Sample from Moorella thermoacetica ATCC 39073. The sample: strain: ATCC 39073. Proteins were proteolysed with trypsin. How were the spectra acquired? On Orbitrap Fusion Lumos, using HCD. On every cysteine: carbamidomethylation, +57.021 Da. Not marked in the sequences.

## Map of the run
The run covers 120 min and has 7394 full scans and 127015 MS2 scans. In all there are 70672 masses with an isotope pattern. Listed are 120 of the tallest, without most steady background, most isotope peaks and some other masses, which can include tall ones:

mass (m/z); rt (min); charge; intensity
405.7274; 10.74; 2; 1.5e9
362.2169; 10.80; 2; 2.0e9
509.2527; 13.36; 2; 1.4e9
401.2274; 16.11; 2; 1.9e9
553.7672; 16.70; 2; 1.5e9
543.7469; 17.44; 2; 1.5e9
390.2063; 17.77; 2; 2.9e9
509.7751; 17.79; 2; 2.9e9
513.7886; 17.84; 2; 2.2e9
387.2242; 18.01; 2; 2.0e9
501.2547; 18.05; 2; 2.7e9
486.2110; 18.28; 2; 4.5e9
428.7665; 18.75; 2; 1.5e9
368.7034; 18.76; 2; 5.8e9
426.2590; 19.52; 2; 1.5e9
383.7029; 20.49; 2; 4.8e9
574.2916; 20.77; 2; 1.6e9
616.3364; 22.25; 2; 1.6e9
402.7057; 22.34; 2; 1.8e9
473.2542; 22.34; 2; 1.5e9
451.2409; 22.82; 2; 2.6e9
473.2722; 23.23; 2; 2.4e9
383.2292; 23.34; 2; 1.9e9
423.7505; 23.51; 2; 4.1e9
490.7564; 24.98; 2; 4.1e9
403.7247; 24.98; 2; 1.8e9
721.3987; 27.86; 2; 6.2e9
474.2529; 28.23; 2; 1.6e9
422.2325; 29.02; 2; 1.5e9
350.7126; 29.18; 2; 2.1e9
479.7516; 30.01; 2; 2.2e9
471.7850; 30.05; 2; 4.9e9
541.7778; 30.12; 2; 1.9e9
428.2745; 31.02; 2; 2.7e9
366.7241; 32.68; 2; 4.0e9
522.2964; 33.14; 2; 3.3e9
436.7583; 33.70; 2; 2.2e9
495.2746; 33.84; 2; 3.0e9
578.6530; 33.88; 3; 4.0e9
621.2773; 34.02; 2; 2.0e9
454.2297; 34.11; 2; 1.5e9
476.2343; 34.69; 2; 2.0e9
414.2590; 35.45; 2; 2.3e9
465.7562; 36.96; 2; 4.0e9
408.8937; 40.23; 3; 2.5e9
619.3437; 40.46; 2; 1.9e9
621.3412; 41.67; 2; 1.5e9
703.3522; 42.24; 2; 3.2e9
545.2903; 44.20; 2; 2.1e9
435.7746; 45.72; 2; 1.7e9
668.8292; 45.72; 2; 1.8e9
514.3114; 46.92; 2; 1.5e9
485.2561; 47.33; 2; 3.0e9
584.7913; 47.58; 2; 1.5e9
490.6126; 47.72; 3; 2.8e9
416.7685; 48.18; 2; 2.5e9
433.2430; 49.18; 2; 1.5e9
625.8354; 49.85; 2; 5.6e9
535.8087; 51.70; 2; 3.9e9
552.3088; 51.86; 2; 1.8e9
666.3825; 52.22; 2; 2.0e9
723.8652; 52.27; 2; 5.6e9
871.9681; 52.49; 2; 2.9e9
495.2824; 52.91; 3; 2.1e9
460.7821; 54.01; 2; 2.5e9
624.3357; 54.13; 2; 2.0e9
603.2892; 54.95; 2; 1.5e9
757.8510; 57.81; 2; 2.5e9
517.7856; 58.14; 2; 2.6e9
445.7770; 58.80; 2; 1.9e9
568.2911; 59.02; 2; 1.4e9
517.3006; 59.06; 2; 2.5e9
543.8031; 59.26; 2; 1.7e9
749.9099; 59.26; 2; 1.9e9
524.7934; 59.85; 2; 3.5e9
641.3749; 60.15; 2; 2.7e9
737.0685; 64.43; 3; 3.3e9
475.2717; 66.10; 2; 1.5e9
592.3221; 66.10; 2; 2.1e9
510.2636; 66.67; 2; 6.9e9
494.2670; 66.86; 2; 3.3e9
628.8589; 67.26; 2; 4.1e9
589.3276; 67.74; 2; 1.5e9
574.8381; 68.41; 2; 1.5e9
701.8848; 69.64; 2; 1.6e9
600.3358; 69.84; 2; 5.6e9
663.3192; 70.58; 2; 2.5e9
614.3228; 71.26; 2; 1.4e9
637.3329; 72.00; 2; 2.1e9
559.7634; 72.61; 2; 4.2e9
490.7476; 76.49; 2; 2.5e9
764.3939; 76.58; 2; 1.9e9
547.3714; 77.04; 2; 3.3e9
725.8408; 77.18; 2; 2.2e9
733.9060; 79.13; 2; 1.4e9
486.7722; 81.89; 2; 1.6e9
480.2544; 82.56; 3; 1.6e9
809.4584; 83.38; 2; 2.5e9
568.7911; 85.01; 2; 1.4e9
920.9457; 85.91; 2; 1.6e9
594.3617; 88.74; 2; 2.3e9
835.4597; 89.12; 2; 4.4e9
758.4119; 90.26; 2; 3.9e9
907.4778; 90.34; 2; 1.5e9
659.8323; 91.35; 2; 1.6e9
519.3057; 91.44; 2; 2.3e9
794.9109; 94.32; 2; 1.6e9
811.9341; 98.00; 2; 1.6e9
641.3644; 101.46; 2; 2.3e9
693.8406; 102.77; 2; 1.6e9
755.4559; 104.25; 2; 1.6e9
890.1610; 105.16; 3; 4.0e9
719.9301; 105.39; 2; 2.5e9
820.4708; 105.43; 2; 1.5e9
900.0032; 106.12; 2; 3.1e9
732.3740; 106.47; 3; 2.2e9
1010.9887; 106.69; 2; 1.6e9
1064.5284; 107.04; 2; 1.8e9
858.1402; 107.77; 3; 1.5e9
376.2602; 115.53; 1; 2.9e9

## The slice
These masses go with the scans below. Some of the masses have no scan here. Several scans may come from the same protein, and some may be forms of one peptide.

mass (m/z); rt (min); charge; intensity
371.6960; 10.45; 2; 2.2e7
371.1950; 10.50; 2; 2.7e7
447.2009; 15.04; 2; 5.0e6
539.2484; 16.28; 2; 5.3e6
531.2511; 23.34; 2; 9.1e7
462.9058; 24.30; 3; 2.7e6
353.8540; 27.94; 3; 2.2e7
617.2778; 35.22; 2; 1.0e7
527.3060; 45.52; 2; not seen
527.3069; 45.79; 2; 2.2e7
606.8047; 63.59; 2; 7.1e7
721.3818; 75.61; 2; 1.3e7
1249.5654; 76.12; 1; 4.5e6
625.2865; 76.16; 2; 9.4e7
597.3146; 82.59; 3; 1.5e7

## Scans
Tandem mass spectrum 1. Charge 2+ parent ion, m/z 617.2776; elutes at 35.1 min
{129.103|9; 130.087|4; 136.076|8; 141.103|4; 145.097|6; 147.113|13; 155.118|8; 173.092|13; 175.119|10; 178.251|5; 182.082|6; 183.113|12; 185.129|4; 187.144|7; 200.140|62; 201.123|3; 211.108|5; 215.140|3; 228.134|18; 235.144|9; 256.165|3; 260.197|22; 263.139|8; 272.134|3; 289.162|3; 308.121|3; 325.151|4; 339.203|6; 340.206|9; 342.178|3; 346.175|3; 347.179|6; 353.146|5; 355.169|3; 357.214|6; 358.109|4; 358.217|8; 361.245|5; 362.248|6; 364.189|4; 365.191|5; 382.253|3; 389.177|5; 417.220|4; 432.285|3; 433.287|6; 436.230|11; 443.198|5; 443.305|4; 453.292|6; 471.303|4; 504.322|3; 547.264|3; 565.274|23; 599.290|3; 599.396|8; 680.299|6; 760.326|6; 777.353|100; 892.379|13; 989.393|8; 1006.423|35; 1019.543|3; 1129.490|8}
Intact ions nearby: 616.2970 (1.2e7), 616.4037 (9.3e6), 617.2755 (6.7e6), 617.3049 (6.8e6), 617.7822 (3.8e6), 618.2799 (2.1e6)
Identified fragments: y1 +R 175.119; y2 +N 289.162; y3 +F 436.230; y4 +E 565.274; y5 +D 680.299; y6 +P 777.353; y6++ 389.177; y7 +D 892.379; y8 +N 1006.423; b2 +NL 228.134; b3 +N 342.178; y2-NH3 272.134; y4-H2O 547.264; y6-NH3 760.326; y8-NH3 989.393; b2-NH3 211.108; b3-NH3 325.151; a2 200.140
Candidate sequences:
* NLNDPDEFNR	very strong, 99%
Protein: 4Fe-4S ferredoxin, iron-sulfur binding protein (Moth_0814, Q2RKA8)

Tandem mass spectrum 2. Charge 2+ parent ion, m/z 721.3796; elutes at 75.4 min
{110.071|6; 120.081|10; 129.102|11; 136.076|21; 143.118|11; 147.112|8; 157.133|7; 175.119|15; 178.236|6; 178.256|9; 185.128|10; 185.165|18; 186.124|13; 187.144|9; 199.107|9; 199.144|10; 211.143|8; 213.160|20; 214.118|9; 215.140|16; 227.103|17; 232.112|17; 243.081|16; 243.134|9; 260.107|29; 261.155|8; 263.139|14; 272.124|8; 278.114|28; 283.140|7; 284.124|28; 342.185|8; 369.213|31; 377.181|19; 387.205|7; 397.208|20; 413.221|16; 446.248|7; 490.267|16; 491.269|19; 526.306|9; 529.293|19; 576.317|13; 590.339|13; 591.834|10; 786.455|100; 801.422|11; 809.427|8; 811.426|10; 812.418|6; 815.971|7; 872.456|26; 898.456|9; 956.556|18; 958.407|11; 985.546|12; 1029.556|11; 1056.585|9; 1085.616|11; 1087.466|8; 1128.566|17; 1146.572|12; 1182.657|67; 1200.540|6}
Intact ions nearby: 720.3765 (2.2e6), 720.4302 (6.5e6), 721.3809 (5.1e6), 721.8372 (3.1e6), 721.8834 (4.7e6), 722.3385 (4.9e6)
Identified fragments: y1 +K 147.112; y2 +N 261.155; y5 +MAL 576.317; y7 +PI 786.455; y9 +GI 956.556; y10 +E 1085.616; y11 +P 1182.657; y11++ 591.834; b2 +VC 260.107; y1-H2O 129.102; a2 232.112; internal-PEG 284.124; internal-PIM 342.185; internal-PEGI 397.208; internal-PIMA 413.221; internal-PIMAL 526.306
Candidate sequences:
* VCPEGIPIMALNK	very strong, 99%
Protein: 4Fe-4S ferredoxin, iron-sulfur binding protein (Moth_0814, Q2RKA8)

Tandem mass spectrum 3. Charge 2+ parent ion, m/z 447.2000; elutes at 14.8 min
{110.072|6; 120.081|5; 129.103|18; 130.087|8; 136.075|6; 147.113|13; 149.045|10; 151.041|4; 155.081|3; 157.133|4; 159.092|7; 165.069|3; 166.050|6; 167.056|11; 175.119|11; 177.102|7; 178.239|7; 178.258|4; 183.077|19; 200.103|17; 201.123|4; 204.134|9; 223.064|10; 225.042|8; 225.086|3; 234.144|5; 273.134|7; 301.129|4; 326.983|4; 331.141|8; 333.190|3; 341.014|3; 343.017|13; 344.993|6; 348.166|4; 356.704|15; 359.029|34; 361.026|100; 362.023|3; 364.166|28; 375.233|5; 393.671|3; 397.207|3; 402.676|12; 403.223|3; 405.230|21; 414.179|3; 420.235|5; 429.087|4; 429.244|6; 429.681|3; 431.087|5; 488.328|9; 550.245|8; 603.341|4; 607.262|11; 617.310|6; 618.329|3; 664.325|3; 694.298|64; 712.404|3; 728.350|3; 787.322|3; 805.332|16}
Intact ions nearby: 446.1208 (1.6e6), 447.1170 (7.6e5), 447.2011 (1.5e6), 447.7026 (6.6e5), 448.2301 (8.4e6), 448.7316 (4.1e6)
Identified fragments: y1 +K 147.113; y2 +G 204.134; y3 +C 364.166; y4 +W 550.245; y5 +G 607.262; y6 +S 694.298; b2 +AQ 200.103; y1-H2O 129.103; y1-NH3 130.087; y7-NH3 805.332; y7-H2O++ 402.676; b2-NH3 183.077; internal-SGW 331.141; Imm-W 159.092
Candidate sequences:
* AQSGWCGK	very strong, 99%
Protein: 4Fe-4S ferredoxin, iron-sulfur binding protein (Moth_0814, Q2RKA8)

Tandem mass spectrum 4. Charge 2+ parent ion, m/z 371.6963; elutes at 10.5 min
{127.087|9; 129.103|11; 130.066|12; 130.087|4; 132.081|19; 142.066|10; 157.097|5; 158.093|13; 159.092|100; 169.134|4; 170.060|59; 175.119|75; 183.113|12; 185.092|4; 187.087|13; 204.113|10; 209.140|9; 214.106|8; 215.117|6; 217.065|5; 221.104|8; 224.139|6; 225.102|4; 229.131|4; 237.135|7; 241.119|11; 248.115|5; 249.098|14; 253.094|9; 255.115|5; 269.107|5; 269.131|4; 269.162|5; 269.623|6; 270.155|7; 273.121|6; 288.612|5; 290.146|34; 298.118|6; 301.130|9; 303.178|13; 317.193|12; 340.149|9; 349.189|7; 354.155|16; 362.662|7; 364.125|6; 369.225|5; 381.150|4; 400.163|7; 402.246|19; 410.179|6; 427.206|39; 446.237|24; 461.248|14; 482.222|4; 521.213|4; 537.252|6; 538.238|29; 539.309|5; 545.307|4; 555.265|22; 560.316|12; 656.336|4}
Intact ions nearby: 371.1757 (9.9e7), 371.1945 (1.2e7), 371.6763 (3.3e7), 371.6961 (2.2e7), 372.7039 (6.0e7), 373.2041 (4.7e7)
Identified fragments: y1 +R 175.119; y3 +AG 303.178; y4 +V 402.246; y5 +H 539.309; y5++ 270.155; b3 +AMH 340.149; y1-NH3 158.093; y2-NH3 215.117
Candidate sequences:
* AMHVAGR isolated at M+1	strong, 90%
Protein: 4Fe-4S ferredoxin, iron-sulfur binding protein (Moth_0814, Q2RKA8)

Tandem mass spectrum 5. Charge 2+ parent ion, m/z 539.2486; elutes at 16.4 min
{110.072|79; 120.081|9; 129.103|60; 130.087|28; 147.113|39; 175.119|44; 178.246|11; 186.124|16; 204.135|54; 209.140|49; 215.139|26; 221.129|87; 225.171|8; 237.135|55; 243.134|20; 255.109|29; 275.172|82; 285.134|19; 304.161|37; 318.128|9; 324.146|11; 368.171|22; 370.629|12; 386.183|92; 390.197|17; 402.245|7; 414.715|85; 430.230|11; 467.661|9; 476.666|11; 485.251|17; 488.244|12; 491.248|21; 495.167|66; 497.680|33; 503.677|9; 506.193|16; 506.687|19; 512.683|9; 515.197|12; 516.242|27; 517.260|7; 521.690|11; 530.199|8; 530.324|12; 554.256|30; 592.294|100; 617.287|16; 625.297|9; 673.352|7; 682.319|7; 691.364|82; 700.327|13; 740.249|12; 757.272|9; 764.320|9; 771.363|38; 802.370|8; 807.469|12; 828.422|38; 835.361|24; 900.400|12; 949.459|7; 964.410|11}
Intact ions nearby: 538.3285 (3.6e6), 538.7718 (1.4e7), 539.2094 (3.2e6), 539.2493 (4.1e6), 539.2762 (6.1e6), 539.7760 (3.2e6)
Identified fragments: y1 +R 175.119; y2 +E 304.161; y4 +PD 516.242; y5 +T 617.287; y6 +M[Oxidation] 764.320; y7 +A 835.361; y8 +E 964.410; b2 +IE 243.134; y6-CH4SO 700.327; y7-CH4SO 771.363; y8-CH4SO 900.400; a2 215.139
Candidate sequences:
* IEAM[Oxidation]TPDER	strong, 90%
Protein: 4Fe-4S ferredoxin, iron-sulfur binding protein (Moth_0814, Q2RKA8)

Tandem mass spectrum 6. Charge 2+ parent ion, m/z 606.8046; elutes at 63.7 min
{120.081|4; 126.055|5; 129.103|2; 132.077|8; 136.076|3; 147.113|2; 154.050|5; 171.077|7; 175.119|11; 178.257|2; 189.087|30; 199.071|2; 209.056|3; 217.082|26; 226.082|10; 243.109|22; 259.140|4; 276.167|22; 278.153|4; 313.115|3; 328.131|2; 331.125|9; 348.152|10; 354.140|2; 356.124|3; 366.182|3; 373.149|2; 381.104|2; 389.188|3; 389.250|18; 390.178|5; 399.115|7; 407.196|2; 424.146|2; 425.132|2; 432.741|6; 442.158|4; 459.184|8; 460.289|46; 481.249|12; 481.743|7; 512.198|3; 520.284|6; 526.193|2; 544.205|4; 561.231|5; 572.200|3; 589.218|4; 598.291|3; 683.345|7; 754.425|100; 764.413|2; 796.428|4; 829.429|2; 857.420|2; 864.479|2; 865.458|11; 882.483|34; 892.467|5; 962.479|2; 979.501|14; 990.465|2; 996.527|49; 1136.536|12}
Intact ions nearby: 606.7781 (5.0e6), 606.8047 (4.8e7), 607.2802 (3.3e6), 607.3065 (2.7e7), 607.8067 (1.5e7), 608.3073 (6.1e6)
Identified fragments: y1 +R 175.119; y2 +T 276.167; y3 +I 389.250; y4 +A 460.289; y6 +FF 754.425; y7 +Q 882.483; y8 +N 996.527; b2 +SE 217.082; b3 +N 331.125; b4 +Q 459.184; y2-NH3 259.140; y7-H2O 864.479; y7-NH3 865.458; y7-H2O++ 432.741; y8-NH3 979.501; b2-H2O 199.071; b3-H2O 313.115; b4-NH3 442.158; a2 189.087; parent-NH3++ 598.291; internal-NQ 243.109; internal-FFA 366.182; internal-NQF 390.178; Imm-F 120.081
Candidate sequences:
* SENQFFAITR	very strong, 99%
Protein: 4Fe-4S ferredoxin, iron-sulfur binding protein (Moth_0814, Q2RKA8)

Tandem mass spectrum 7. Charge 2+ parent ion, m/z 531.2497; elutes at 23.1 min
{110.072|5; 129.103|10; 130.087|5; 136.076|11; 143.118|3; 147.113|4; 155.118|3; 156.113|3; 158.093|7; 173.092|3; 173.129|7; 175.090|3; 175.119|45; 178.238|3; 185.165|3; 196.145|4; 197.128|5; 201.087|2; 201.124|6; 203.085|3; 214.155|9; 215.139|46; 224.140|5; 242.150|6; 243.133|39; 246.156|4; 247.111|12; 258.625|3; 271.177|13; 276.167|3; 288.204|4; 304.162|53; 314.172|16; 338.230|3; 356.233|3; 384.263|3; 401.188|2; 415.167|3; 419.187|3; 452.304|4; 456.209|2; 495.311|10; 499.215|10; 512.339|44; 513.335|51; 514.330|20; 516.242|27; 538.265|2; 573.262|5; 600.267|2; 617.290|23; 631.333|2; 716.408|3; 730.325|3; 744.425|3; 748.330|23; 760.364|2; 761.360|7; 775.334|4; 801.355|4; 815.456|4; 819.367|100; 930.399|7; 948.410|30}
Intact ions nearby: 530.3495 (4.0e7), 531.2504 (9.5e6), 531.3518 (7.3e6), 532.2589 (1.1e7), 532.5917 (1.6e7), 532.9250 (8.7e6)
Compared with scan 5, the neutral mass is about 16.00 Da lighter. Recurring here: that scan's b2, y1, y2, y4 and y5. Shifted by that mass: scan 5's y6 to 748.330, y7 to 819.367, y8 to 948.410.
Identified fragments: y1 +R 175.119; y2 +E 304.162; y3 +D 419.187; y4 +P 516.242; y4++ 258.625; y5 +T 617.290; y6 +M 748.330; y7 +A 819.367; y8 +E 948.410; b2 +IE 243.133; b3 +A 314.172; y1-NH3 158.093; y4-NH3 499.215; y5-NH3 600.267; y6-H2O 730.325; y7-H2O 801.355; y8-H2O 930.399; a2 215.139; internal-EA-CO 173.092; internal-AM-CO 175.090; internal-EA 201.087; internal-AM 203.085; internal-AMTP 401.188
Candidate sequences:
* IEAMTPDER	very strong, 99%
Protein: 4Fe-4S ferredoxin, iron-sulfur binding protein (Moth_0814, Q2RKA8)

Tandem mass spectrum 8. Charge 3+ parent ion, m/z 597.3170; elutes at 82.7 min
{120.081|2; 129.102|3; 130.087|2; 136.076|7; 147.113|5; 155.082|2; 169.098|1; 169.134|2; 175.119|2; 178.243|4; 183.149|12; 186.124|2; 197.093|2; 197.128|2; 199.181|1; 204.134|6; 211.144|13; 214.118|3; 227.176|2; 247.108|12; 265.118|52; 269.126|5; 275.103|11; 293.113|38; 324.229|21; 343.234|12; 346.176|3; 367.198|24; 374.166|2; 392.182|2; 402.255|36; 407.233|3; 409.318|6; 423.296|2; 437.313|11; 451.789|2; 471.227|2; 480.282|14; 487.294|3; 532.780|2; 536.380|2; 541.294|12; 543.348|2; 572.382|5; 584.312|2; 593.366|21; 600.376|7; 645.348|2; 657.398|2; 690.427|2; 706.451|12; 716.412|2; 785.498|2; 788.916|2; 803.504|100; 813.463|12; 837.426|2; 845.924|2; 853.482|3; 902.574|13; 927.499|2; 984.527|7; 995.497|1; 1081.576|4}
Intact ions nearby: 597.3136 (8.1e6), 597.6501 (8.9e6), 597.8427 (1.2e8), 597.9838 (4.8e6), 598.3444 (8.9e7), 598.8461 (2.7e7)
Identified fragments: y1 +K 147.113; y3 +PV 343.234; y5 +SI 543.348; y6 +F 690.427; y7 +Y 853.482; y11++ 645.348; y13++ +TW 788.916; y14++ +N 845.924; b2 +VN 214.118; y1-H2O 129.102; y1-NH3 130.087; y14-NH3++ 837.426; b2-NH3 197.093; a2 186.124; Imm-F 120.081; Imm-Y 136.076
Candidate sequences:
* VNTWGHEIYFSIPVK	strong, 90%
Protein: Cyclophilin TM1367-like domain-containing protein (Moth_1586, Q2RI47)
Further peaks fit a co-eluting peptide: EYVPLLIYGK (2+), giving y2 204.134; b2 293.113; y3 367.198; b3 392.182; y4 480.282; y5 593.366; y6 706.451; y7 803.504; y8 902.574

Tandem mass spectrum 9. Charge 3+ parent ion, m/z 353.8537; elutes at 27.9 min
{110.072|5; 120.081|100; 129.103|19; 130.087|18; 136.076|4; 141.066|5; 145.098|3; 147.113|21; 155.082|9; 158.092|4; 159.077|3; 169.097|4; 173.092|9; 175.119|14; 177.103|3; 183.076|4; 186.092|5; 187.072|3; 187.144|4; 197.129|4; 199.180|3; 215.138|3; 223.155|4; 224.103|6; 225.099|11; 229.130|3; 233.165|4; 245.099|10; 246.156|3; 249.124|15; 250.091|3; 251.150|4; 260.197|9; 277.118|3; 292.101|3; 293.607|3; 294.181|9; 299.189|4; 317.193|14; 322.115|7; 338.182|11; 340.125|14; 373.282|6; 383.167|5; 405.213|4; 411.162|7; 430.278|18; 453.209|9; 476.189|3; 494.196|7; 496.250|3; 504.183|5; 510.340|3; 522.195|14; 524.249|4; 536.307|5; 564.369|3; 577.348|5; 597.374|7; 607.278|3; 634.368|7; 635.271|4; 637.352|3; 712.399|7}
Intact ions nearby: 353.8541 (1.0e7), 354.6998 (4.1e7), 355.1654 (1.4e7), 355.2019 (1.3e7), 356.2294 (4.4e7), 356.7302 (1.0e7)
Identified fragments: y1 +K 147.113; y2 +L 260.197; y3 +I 373.282; y3++ 187.144; y4 +H 510.340; y5 +S 597.374; y5++ 299.189; y6 +D 712.399; b2 +FE 277.118; y1-H2O 129.103; y1-NH3 130.087; a2 249.124; internal-DSH-H2O 322.115; internal-SHI 338.182; internal-DSH 340.125; internal-ADSH 411.162; internal-DSHI 453.209; Imm-H 110.072; Imm-F 120.081
Candidate sequences:
* FEADSHILK	very strong, 99%
Protein: Cyclophilin TM1367-like domain-containing protein (Moth_1586, Q2RI47)

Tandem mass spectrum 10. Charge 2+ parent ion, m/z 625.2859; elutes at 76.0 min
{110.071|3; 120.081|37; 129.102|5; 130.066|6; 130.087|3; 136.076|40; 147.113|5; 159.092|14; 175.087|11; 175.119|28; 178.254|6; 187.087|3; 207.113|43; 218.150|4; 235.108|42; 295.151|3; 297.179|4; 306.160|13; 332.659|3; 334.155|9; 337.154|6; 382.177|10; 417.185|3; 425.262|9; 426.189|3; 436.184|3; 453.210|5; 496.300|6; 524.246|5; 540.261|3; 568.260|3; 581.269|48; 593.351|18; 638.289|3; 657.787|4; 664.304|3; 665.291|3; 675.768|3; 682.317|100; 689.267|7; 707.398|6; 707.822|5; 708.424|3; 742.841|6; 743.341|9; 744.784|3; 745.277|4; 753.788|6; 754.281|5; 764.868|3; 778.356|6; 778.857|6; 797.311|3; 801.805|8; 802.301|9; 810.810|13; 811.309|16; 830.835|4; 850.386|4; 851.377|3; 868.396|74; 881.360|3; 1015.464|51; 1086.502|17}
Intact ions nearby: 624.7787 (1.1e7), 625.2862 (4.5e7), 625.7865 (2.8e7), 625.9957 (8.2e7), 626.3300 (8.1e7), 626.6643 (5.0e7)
Identified fragments: y1 +R 175.119; y3 +YD 453.210; y4 +A 524.246; y5 +G 581.269; y6 +T 682.317; y7 +W 868.396; y8 +F 1015.464; y9 +A 1086.502; b2 +YA 235.108; b3 +F 382.177; b4 +W 568.260; y3-NH3 436.184; y6-H2O 664.304; y6-NH3 665.291; y6-H2O++ 332.659; y7-H2O 850.386; y7-NH3 851.377; y7-NH3++ 426.189; a2 207.113; a4 540.261; internal-FW-CO 306.160; internal-FW 334.155; Imm-F 120.081; Imm-Y 136.076; Imm-W 159.092
Candidate sequences:
* YAFWTGAYDR	very strong, 99%
Protein: 4Fe-4S ferredoxin, iron-sulfur binding protein (Moth_0814, Q2RKA8)

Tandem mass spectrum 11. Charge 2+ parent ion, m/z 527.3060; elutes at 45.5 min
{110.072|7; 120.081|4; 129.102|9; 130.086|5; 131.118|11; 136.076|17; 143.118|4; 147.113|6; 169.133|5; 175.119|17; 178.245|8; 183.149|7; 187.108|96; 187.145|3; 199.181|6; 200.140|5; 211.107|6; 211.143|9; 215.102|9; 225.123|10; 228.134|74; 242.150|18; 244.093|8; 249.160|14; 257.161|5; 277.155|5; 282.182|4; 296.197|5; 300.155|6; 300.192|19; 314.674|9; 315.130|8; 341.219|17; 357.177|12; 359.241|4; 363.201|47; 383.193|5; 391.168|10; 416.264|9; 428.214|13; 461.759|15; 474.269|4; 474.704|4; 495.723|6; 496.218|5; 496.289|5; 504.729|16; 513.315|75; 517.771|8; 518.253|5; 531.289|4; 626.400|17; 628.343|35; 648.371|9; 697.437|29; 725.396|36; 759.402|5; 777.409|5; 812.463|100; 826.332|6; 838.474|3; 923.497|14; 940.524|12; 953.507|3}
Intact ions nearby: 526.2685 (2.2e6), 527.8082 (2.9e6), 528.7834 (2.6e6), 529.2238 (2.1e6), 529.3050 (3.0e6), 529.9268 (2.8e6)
Identified fragments: y1 +R 175.119; y4 +LAG 416.264; y5 +P 513.315; y5++ 257.161; y6 +L 626.400; y7 +A 697.437; y8 +D 812.463; y9 +Q 940.524; b2 +IQ 242.150; b3 +D 357.177; b4 +A 428.214; y5-NH3 496.289; y9-NH3 923.497; y9-H2O++ 461.759; b2-NH3 225.123; internal-ALP 282.182; internal-DAL 300.155; internal-QDA 315.130
Candidate sequences:
* IQDALPLAGR	very strong, 99%
Protein: Cyclophilin TM1367-like domain-containing protein (Moth_1586, Q2RI47)

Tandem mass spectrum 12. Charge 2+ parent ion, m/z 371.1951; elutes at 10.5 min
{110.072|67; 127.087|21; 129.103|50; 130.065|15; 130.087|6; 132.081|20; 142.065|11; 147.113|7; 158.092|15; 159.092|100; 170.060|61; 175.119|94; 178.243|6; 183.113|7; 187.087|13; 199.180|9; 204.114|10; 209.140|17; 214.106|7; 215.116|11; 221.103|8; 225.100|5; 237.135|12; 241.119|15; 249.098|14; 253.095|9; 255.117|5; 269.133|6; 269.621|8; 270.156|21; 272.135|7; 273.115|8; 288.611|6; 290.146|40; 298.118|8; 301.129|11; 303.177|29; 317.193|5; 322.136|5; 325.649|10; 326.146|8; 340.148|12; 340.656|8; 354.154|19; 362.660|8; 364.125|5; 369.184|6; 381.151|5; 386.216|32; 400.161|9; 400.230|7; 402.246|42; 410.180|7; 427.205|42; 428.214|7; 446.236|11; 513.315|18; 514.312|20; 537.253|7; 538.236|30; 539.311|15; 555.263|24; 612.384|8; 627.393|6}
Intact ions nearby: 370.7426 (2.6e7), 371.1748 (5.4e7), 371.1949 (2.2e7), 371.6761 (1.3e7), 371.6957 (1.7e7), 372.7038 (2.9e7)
Identified fragments: y1 +R 175.119; y3 +AG 303.177; y4 +V 402.246; y5 +H 539.311; y5++ 270.156; b3 +AMH 340.148; y1-NH3 158.092; y2-NH3 215.116; b3-H2O 322.136; Imm-H 110.072
Candidate sequences:
* AMHVAGR	strong, 90%
Protein: 4Fe-4S ferredoxin, iron-sulfur binding protein (Moth_0814, Q2RKA8)

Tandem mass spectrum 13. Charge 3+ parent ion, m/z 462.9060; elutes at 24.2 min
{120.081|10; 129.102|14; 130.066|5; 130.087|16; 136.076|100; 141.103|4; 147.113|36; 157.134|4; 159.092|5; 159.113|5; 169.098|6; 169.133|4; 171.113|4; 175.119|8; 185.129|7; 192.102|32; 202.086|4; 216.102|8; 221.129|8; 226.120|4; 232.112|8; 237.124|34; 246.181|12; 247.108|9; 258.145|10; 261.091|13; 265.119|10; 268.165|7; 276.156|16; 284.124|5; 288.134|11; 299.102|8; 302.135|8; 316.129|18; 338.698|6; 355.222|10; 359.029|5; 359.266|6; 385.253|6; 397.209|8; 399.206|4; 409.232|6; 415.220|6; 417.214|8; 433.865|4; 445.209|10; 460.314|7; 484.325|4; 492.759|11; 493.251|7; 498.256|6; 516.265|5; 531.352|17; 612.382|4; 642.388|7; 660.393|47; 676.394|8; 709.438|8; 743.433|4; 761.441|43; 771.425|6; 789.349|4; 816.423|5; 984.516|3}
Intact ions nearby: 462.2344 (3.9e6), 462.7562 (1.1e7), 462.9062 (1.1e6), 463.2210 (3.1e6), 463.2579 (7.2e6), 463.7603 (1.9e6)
Identified fragments: y1 +R 175.119; y7 816.423; y9 +PA 984.516; y9++ 492.759; Imm-F 120.081
Candidate sequences:
* FGPTPASVDDKPR	weak, 40%
* another sequence or form	weak, 60%
Protein: Cyclophilin TM1367-like domain-containing protein (Moth_1586, Q2RI47), if the peptide is right

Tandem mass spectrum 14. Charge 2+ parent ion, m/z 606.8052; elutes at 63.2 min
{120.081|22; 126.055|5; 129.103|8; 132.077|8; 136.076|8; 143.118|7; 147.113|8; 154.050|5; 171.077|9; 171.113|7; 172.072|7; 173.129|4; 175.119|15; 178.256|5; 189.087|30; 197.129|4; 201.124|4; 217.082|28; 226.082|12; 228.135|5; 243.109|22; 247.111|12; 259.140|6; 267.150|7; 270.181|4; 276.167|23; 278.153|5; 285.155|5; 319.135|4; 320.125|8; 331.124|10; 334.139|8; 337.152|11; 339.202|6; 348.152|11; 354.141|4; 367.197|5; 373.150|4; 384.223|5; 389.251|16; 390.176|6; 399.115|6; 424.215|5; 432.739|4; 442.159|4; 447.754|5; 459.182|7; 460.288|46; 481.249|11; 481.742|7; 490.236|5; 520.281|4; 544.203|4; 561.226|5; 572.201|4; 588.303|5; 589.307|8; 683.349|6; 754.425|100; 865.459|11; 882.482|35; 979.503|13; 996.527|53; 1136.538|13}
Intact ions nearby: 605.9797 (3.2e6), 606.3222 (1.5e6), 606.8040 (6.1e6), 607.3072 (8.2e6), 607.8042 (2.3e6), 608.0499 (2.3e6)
Same precursor as scan 6 and at about the same time. Recurring here: that scan's b4, y1, y2, y3, y4, y6, y7 and y8.
Identified fragments: y1 +R 175.119; y2 +T 276.167; y3 +I 389.251; y4 +A 460.288; y6 +FF 754.425; y7 +Q 882.482; y8 +N 996.527; b2 +SE 217.082; b3 +N 331.124; b4 +Q 459.182; y2-NH3 259.140; y7-NH3 865.459; y7-H2O++ 432.739; y8-NH3 979.503; b4-NH3 442.159; a2 189.087; internal-NQ 243.109; internal-NQF 390.176; Imm-F 120.081
Candidate sequences:
* SENQFFAITR	very strong, 99%
Protein: 4Fe-4S ferredoxin, iron-sulfur binding protein (Moth_0814, Q2RKA8)

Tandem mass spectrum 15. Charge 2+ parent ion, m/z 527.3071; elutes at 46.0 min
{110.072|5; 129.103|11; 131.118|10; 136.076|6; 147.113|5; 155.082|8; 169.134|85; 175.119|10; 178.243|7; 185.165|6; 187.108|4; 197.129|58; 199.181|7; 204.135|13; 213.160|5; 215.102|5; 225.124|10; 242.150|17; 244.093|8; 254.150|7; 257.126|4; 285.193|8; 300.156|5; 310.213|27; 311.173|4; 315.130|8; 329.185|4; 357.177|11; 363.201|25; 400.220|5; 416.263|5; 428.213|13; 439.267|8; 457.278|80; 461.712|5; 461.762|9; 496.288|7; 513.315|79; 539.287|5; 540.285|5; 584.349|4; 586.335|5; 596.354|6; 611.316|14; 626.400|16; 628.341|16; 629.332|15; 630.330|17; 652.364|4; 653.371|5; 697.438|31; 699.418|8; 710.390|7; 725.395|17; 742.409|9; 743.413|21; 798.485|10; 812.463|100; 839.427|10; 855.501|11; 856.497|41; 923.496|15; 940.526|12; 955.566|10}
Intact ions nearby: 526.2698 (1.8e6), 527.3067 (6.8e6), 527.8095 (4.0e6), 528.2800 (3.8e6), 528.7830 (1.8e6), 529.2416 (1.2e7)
The same precursor as scan 11 and at about the same time. The peaks in common include that scan's b4, y1, y4, y5, y6, y7, y8 and y9.
Identified fragments: y1 +R 175.119; y4 +LAG 416.263; y5 +P 513.315; y6 +L 626.400; y7 +A 697.438; y8 +D 812.463; y9 +Q 940.526; b2 +IQ 242.150; b3 +D 357.177; b4 +A 428.213; y5-NH3 496.288; y9-NH3 923.496; y9-H2O++ 461.762; b2-NH3 225.124; a3 329.185; a4 400.220; internal-DAL 300.156; internal-QDA 315.130
Candidate sequences:
* IQDALPLAGR	very strong, 99%
Protein: Cyclophilin TM1367-like domain-containing protein (Moth_1586, Q2RI47)
Further peaks fit a co-eluting peptide: VRPEEVEVGQAIVIKPGER (4+), giving y5 586.335; b5 611.316; y6 699.418; y7 798.485; b7 839.427

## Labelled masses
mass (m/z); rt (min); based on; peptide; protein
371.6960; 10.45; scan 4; AMHVAGR isolated at M+1; 4Fe-4S ferredoxin, iron-sulfur binding protein (Q2RKA8)
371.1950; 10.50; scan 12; AMHVAGR; 4Fe-4S ferredoxin, iron-sulfur binding protein (Q2RKA8)
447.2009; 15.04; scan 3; AQSGWCGK; 4Fe-4S ferredoxin, iron-sulfur binding protein (Q2RKA8)
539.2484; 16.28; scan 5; IEAM[Oxidation]TPDER; 4Fe-4S ferredoxin, iron-sulfur binding protein (Q2RKA8)
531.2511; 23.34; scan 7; IEAMTPDER; 4Fe-4S ferredoxin, iron-sulfur binding protein (Q2RKA8)
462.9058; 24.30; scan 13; FGPTPASVDDKPR (only a guess); Cyclophilin TM1367-like domain-containing protein (Q2RI47), if the peptide is right
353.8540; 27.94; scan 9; FEADSHILK; Cyclophilin TM1367-like domain-containing protein (Q2RI47)
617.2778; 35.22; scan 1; NLNDPDEFNR; 4Fe-4S ferredoxin, iron-sulfur binding protein (Q2RKA8)
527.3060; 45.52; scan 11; IQDALPLAGR; Cyclophilin TM1367-like domain-containing protein (Q2RI47)
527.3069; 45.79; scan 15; IQDALPLAGR; Cyclophilin TM1367-like domain-containing protein (Q2RI47)
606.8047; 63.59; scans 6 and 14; SENQFFAITR; 4Fe-4S ferredoxin, iron-sulfur binding protein (Q2RKA8)
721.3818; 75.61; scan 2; VCPEGIPIMALNK; 4Fe-4S ferredoxin, iron-sulfur binding protein (Q2RKA8)
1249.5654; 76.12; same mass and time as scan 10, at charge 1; YAFWTGAYDR; 4Fe-4S ferredoxin, iron-sulfur binding protein (Q2RKA8)
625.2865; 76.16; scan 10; YAFWTGAYDR; 4Fe-4S ferredoxin, iron-sulfur binding protein (Q2RKA8)
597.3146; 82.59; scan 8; VNTWGHEIYFSIPVK; Cyclophilin TM1367-like domain-containing protein (Q2RI47)

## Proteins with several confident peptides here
- Scans 1, 2, 3, 4, 5, 6, 7, 10, 12 and 14: 7 peptides of 4Fe-4S ferredoxin, iron-sulfur binding protein (Moth_0814, Q2RKA8). These scans cover residues 173-191, 215-222, 227-243, 253-265 and 294-303 of its 303 residues.
- Scans 8, 9, 11 and 15: 3 peptides of Cyclophilin TM1367-like domain-containing protein (Moth_1586, Q2RI47). These scans cover residues 26-50 and 102-110 of its 123 residues. Scan 13 may belong here too.